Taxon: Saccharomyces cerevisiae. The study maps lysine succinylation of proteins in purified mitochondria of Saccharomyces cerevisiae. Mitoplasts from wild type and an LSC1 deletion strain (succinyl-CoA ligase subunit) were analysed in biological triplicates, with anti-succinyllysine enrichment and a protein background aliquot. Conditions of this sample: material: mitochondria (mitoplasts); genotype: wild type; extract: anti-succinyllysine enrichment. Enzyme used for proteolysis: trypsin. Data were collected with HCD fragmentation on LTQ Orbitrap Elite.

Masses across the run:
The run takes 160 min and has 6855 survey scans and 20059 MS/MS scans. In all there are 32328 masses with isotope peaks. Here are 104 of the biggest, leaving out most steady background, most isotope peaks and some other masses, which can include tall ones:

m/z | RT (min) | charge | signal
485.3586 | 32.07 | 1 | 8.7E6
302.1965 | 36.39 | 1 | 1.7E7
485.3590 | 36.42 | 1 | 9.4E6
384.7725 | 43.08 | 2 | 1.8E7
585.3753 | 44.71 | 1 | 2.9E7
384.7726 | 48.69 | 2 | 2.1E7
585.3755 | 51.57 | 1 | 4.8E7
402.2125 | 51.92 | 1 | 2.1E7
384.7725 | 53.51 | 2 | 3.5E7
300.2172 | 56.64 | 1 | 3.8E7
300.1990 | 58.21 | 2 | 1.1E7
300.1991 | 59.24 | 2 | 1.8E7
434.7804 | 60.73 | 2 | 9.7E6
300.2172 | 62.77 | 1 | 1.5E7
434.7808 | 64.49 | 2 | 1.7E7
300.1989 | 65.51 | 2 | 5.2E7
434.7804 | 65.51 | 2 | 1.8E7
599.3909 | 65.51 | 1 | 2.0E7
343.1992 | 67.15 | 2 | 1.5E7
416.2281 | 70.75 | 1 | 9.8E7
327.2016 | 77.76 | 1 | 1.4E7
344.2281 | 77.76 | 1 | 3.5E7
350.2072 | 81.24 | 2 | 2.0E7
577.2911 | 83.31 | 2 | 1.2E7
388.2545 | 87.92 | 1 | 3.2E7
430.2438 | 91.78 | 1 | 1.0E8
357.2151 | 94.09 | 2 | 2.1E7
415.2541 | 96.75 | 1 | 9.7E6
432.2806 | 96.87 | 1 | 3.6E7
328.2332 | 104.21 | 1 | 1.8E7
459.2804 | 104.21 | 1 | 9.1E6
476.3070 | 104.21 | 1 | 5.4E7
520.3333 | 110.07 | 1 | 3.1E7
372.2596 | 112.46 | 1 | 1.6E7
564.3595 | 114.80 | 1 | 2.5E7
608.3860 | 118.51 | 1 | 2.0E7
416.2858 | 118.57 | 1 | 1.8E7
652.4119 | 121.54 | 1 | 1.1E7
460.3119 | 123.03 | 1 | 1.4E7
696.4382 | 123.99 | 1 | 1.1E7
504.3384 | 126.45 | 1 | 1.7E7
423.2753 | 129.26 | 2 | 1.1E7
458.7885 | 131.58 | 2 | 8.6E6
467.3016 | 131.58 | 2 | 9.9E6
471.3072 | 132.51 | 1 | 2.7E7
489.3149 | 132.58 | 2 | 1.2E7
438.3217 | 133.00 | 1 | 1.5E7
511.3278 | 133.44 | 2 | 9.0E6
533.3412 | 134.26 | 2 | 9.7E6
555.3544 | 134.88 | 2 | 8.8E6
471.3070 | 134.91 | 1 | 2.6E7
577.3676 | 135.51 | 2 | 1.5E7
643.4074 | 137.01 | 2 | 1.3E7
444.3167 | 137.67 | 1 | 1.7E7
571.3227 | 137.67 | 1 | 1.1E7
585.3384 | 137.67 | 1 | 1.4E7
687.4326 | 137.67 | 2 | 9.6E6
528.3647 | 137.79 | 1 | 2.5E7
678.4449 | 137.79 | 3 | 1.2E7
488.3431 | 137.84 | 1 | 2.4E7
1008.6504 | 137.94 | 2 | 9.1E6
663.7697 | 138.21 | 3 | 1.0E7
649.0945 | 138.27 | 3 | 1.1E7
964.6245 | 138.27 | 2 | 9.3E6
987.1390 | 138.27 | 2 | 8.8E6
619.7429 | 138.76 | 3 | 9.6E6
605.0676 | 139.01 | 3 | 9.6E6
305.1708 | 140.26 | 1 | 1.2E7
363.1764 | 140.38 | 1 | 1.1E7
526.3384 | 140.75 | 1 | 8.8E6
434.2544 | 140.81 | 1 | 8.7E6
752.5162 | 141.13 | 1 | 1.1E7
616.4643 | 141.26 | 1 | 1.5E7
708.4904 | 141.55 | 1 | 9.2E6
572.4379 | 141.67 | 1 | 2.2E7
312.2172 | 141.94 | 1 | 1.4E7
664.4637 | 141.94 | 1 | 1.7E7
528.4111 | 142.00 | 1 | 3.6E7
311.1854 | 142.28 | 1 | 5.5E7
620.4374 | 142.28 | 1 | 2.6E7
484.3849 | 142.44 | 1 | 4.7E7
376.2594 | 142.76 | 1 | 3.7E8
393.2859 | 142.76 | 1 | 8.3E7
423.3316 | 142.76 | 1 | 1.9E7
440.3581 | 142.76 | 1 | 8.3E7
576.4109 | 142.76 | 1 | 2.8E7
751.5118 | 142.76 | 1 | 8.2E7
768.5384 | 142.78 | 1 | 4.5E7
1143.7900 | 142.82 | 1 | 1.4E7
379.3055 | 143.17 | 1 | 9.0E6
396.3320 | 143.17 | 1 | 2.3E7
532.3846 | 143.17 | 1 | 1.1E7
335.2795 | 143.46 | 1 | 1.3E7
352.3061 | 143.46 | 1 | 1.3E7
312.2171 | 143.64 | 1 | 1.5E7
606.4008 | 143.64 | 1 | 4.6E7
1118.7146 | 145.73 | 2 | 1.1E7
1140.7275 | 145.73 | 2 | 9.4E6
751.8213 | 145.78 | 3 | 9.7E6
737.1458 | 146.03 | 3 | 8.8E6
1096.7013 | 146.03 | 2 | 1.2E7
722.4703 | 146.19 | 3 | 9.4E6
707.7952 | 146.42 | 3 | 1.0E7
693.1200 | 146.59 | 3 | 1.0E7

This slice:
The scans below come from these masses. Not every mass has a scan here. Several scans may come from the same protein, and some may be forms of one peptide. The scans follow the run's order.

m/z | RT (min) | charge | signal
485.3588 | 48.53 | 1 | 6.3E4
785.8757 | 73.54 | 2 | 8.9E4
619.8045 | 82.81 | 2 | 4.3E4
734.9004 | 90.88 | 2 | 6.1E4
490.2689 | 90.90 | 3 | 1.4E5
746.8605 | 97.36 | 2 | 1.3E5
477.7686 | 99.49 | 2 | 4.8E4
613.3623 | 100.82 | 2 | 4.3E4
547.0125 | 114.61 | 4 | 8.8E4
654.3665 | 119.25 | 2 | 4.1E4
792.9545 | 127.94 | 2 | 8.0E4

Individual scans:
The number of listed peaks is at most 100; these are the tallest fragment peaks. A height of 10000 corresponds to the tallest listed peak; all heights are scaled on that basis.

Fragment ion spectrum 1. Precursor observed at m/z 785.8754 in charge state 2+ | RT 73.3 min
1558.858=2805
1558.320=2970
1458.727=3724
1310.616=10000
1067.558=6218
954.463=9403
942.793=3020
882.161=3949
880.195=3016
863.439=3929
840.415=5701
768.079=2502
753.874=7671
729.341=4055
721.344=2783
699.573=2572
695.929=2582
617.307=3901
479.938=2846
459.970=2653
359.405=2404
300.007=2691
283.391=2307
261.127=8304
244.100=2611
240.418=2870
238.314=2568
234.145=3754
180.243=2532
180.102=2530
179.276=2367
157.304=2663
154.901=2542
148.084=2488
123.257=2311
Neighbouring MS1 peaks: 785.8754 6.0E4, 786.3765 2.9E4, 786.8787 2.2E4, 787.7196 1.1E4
Explained peaks: y2 234.15 | y6 840.42 | y7 954.46 | y8 1067.56 | y10 1310.62 | y11²⁺ 729.34 | b2 261.13 | b5 617.31
Proposed sequence: IM[+15.9949]DQLNNK[+100.0160]TYSK
Estimated confidence: 95%

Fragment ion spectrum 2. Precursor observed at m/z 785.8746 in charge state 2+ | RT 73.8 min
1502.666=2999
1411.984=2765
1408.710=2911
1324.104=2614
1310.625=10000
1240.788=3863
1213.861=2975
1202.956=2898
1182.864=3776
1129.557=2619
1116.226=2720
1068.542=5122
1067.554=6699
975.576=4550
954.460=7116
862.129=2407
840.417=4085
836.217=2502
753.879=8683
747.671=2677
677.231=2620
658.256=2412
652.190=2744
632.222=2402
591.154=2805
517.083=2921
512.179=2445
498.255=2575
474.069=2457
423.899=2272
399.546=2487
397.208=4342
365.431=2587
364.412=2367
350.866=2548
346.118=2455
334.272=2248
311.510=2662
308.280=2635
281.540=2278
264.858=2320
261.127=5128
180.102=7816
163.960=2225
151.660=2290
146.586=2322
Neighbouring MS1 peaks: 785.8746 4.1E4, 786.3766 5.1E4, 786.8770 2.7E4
The same precursor as scan 1 and at about the same time. The peaks in common include that scan's b2, y6, y7, y8 and y10.
Explained peaks: y3 397.21 | y4 498.26 | y6 840.42 | y7 954.46 | y8 1067.55 | y10 1310.63 | b2 261.13 | prec-CH4SO²⁺ 753.88
Proposed sequence: IM[+15.9949]DQLNNK[+100.0160]TYSK
Estimated confidence: 99%

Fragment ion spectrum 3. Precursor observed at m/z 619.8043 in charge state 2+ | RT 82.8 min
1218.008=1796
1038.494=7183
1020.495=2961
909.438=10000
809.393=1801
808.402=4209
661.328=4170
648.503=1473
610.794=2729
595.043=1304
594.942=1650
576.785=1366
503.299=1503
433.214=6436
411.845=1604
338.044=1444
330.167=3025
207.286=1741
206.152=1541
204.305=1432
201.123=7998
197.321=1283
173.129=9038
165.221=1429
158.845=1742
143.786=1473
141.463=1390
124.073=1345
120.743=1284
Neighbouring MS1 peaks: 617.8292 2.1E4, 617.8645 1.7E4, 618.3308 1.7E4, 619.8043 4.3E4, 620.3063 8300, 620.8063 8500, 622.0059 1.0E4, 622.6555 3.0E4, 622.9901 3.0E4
Explained peaks: y4 433.21 | y5 661.33 | y6 808.40 | y7 909.44 | y8 1038.49 | b2 201.12 | b3 330.17 | a2 173.13 | prec-H2O²⁺ 610.79
Proposed sequence: SLETFK[+100.0160]NSGR
Estimated confidence: 99%

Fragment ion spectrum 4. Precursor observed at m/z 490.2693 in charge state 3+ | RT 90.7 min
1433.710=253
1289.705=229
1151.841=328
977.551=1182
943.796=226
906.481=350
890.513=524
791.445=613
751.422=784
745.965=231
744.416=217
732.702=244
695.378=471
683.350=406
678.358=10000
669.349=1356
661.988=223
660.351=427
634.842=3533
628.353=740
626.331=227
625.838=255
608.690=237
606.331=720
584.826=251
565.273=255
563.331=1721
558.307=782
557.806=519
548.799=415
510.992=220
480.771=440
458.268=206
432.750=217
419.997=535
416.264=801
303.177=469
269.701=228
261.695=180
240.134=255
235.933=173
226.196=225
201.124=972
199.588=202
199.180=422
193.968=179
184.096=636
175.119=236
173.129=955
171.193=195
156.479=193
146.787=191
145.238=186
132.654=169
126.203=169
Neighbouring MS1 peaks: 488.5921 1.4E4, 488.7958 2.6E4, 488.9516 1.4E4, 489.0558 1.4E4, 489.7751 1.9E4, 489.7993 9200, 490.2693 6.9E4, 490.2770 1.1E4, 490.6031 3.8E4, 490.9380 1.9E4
Explained peaks: y1 175.12 | y2 303.18 | y3 416.26 | y4 563.33 | y5 791.45 | y6 890.51 | y7 977.55 | y8²⁺ 557.81 | y9²⁺ 606.33 | y10²⁺ 634.84 | b2 201.12 | b7 678.36 | b8 906.48 | y8-H2O²⁺ 548.80 | y10-H2O²⁺ 625.84 | y10-NH3²⁺ 626.33 | y11-H2O²⁺ 669.35 | b3-H2O 240.13 | b7-H2O 660.35 | a2 173.13
Proposed sequence: LSGPHSVK[+100.0160]FLQR
Estimated confidence: 99%

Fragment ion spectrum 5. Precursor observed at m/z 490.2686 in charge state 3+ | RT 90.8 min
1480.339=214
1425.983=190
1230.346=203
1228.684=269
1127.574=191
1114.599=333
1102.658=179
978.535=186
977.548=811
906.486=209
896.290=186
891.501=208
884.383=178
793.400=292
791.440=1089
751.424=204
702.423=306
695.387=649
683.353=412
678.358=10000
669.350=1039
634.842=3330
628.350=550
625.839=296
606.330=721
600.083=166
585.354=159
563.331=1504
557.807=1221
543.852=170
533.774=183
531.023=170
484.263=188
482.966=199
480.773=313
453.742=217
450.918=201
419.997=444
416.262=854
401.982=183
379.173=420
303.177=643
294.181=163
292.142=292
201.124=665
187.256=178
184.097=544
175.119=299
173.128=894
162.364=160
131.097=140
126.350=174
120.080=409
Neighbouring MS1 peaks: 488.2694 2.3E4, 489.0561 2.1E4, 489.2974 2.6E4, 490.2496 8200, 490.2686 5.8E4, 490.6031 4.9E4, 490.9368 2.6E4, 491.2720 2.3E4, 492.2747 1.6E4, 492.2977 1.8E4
The same precursor as scan 4 and at about the same time. Recurring here: scan 4's y2, y3, y4, y5, y7, y8²⁺, y9²⁺ and y10²⁺.
Explained peaks: y1 175.12 | y2 303.18 | y3 416.26 | y4 563.33 | y5 791.44 | y7 977.55 | y8 1114.60 | y8²⁺ 557.81 | y9²⁺ 606.33 | y10²⁺ 634.84 | b2 201.12 | b7 678.36 | b8²⁺ 453.74 | y10-H2O²⁺ 625.84 | y11-H2O²⁺ 669.35 | a2 173.13 | prec-H2O³⁺ 484.26 | internal-GPH 292.14 | internal-SGPH 379.17 | imm F 120.08
Proposed sequence: LSGPHSVK[+100.0160]FLQR
Estimated confidence: 99%

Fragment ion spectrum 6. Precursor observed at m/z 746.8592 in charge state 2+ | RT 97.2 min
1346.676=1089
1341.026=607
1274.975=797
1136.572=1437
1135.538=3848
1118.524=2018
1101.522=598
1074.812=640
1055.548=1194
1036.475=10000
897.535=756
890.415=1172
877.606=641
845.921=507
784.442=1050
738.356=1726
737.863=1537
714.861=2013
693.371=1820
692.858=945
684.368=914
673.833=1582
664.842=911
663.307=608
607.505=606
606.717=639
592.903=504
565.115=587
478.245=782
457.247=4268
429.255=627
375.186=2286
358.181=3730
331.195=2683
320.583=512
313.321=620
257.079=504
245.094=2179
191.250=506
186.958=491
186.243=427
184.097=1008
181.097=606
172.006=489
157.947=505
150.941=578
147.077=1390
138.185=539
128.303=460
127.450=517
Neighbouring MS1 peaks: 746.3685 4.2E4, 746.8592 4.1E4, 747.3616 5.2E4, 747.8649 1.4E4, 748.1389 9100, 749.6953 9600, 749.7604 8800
Explained peaks: y1 147.08 | y2 375.19 | y7 1036.48 | y8 1135.54 | b2 245.09 | b3 358.18 | b4 457.25 | b8²⁺ 478.25 | b9 1118.52 | b10²⁺ 673.83 | y10-NH3²⁺ 664.84 | b2-CH4SO 181.10 | a4 429.26 | prec-CH4SO²⁺ 714.86 | prec-H2O²⁺ 737.86 | prec-NH3²⁺ 738.36
Proposed sequence: M[+15.9949]PLVPTHYYK[+100.0160]Q
Estimated confidence: 98%

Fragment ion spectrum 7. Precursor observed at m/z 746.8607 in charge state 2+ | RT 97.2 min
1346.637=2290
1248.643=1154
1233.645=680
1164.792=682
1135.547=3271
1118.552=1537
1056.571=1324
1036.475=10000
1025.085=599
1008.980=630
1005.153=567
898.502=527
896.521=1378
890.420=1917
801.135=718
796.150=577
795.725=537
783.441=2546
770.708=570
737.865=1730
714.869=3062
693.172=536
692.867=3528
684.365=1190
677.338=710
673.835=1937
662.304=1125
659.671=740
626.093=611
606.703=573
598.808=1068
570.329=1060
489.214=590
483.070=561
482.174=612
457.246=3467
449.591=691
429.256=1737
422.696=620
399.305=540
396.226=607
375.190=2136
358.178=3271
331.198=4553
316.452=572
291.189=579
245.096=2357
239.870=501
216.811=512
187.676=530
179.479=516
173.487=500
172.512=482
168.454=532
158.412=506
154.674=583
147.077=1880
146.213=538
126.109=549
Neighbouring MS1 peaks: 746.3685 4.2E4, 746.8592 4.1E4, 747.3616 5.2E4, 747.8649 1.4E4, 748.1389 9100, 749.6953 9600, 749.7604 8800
The same precursor as scan 6 and at about the same time. Recurring here: that scan's b2, b3, b4, b10²⁺, y1, y2, y7 and y8.
Explained peaks: y1 147.08 | y2 375.19 | y7 1036.48 | y8 1135.55 | y9 1248.64 | b2 245.10 | b3 358.18 | b4 457.25 | b9 1118.55 | b10 1346.64 | b10²⁺ 673.84 | a4 429.26 | prec-H2O²⁺ 737.87
Proposed sequence: M[+15.9949]PLVPTHYYK[+100.0160]Q
Estimated confidence: 99%

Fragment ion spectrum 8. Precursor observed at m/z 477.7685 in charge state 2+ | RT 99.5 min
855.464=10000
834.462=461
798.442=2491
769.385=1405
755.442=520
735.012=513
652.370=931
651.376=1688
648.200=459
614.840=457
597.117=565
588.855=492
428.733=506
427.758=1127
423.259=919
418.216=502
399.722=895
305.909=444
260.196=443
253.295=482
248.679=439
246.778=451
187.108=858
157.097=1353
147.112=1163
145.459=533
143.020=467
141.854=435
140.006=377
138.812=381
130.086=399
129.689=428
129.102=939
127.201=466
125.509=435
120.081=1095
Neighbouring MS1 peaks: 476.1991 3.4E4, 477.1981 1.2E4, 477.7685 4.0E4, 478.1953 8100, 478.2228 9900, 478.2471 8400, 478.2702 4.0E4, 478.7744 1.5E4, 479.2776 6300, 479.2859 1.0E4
Explained peaks: y1 147.11 | y2 260.20 | y3 423.26 | y4 651.38 | y5 798.44 | y5²⁺ 399.72 | y6 855.46 | b2 157.10 | y1-NH3 130.09 | a2 129.10 | imm F 120.08
Proposed sequence: VGFK[+100.0160]YLK
Estimated confidence: 99%

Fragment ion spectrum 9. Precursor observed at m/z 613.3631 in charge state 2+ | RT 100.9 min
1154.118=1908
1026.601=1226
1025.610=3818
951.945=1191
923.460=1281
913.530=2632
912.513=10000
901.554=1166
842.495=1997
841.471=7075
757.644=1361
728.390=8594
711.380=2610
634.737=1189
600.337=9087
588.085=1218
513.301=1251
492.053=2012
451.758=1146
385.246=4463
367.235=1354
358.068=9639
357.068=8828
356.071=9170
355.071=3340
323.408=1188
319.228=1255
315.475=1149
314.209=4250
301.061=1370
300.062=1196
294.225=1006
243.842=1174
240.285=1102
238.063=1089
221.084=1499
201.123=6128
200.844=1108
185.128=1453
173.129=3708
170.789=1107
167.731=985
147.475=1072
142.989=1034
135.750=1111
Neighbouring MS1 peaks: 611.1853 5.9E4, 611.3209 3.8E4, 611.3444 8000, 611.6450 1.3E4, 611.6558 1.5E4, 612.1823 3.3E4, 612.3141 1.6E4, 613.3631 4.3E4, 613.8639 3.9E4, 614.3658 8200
Explained peaks: y5 600.34 | y6 728.39 | y7 841.47 | y8 912.51 | y9 1025.61 | y9²⁺ 513.30 | b2 201.12 | b3 314.21 | b4 385.25 | y6-NH3 711.38 | b4-H2O 367.24 | a2 173.13 | internal-LA 185.13
Proposed sequence: SLLALQGPKAK[+100.0160]
Estimated confidence: 85%
Alternative assignments: SLLALQGPK[+100.0160]AK, 15%

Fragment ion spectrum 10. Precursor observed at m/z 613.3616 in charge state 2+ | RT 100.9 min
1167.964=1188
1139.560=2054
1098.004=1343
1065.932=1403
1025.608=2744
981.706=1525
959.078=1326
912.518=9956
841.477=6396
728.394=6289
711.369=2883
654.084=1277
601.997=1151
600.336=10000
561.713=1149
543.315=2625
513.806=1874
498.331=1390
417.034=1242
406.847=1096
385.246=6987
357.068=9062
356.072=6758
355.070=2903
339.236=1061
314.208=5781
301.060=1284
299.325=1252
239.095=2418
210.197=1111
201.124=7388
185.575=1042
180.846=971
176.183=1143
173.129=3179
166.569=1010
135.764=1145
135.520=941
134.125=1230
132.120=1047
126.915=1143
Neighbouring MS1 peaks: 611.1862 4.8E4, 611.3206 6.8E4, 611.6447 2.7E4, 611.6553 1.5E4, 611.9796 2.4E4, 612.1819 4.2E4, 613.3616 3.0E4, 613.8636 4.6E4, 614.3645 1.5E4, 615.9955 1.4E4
Explained peaks: y4 543.32 | y5 600.34 | y6 728.39 | y7 841.48 | y8 912.52 | y9 1025.61 | b2 201.12 | b3 314.21 | b4 385.25 | b5 498.33 | y6-NH3 711.37 | a2 173.13
Proposed sequence: SLLALQGPKAK[+100.0160]
Estimated confidence: 50%
Alternative assignments: SLLALQGPK[+100.0160]AK, 50%

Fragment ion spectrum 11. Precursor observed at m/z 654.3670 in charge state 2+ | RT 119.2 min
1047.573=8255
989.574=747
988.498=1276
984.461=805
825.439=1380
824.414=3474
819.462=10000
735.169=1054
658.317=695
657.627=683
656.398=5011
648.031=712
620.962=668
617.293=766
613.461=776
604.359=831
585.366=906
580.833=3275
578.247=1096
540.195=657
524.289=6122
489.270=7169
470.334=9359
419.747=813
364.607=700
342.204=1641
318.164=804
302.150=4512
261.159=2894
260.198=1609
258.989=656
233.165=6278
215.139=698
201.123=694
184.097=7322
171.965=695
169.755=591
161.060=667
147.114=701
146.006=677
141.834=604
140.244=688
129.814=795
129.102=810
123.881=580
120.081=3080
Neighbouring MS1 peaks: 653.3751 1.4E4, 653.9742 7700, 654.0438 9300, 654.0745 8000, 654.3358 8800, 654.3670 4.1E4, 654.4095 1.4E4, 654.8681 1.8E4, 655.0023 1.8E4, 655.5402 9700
Explained peaks: y1 147.11 | y2 260.20 | y4 470.33 | y5 585.37 | y6 656.40 | y7 819.46 | y8 1047.57 | y8²⁺ 524.29 | y9²⁺ 580.83 | b2 261.16 | b3 489.27 | y1-H2O 129.10 | a2 233.17 | internal-LK[+100.0160] 342.20 | internal-K[+100.0160]YAD 578.25 | imm F 120.08
Proposed sequence: FLK[+100.0160]YADPLLK
Estimated confidence: 90%

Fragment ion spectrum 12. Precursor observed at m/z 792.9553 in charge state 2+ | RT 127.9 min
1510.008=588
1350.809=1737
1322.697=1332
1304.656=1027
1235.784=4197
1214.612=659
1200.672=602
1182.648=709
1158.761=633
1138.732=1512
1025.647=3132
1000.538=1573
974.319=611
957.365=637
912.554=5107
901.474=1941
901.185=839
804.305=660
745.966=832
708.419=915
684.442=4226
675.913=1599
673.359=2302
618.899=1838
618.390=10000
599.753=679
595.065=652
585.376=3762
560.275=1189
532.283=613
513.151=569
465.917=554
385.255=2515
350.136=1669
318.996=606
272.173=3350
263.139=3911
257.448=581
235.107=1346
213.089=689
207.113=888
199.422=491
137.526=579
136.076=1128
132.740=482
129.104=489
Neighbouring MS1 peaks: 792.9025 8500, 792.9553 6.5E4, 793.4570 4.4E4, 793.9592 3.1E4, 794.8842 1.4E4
Explained peaks: y2 272.17 | y3 385.26 | y5 585.38 | y6 684.44 | y7 912.55 | y8 1025.65 | y9 1138.73 | y10 1235.78 | y10²⁺ 618.39 | y11 1350.81 | y11²⁺ 675.91 | b2 235.11 | b3 350.14 | b5 560.28 | b6 673.36 | b7 901.47 | b8 1000.54 | b10 1200.67 | b10-H2O 1182.65 | a2 207.11 | a5 532.28 | internal-DP 213.09 | imm Y 136.08
Proposed sequence: YADPLLK[+100.0160]VSIIPR
Estimated confidence: 99%

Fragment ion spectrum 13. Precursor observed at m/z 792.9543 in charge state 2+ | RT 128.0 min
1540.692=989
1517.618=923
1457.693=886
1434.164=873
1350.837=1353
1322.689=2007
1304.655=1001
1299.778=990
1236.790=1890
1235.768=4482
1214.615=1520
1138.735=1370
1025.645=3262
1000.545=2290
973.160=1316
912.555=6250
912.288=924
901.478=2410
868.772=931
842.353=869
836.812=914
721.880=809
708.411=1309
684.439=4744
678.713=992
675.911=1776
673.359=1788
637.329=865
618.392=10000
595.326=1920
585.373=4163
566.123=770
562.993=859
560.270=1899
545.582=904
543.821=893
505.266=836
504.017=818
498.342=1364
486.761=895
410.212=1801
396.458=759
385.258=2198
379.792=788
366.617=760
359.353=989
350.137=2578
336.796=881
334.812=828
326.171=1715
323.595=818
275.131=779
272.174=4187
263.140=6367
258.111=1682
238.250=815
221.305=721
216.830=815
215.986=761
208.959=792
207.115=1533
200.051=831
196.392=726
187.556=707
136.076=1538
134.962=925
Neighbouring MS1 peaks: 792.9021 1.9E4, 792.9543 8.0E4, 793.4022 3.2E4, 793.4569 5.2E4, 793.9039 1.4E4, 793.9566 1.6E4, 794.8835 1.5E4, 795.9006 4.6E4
Same precursor as scan 12 and at about the same time. The peaks in common include scan 12's y5, y6, y7, y8, y9, y10, y10²⁺ and y11²⁺.
Explained peaks: y2 272.17 | y3 385.26 | y4 498.34 | y5 585.37 | y6 684.44 | y7 912.56 | y8 1025.65 | y9 1138.74 | y10 1235.77 | y10²⁺ 618.39 | y11²⁺ 675.91 | b3 350.14 | b5 560.27 | b6 673.36 | b7 901.48 | b8 1000.55 | a2 207.12 | internal-DPL 326.17 | imm Y 136.08
Proposed sequence: YADPLLK[+100.0160]VSIIPR
Estimated confidence: 99%

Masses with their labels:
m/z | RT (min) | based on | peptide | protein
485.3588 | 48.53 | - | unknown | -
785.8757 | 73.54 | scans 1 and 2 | IM[+15.9949]DQLNNK[+100.0160]TYSK | GCV1
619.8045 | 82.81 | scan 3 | SLETFK[+100.0160]NSGR | CYM1
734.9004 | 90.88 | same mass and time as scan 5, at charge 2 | LSGPHSVK[+100.0160]FLQR | GCV1
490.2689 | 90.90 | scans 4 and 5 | LSGPHSVK[+100.0160]FLQR | GCV1
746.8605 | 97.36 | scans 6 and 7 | M[+15.9949]PLVPTHYYK[+100.0160]Q | GCV1
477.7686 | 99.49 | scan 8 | VGFK[+100.0160]YLK | GCV1
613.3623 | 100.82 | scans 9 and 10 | SLLALQGPKAK[+100.0160] (site uncertain) | GCV1
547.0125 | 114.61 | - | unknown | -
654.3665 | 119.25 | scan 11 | FLK[+100.0160]YADPLLK | AFG3
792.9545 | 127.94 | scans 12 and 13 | YADPLLK[+100.0160]VSIIPR | AFG3 (or a close relative)

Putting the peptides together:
- Scans 1, 2, 4, 5, 6, 7, 8, 9 and 10: 5 peptides of Aminomethyltransferase, mitochondrial (GCV1, P48015). These scans cover residues 73-84, 162-172, 301-312, 315-321 and 390-400 of its 400 residues.
- Scans 11, 12 and 13: 2 peptides of Mitochondrial inner membrane m-AAA protease component YTA10 (AFG3, P39925). These scans cover residues 568-583 of its 761 residues. 1 of the peptides could also come from a close relative.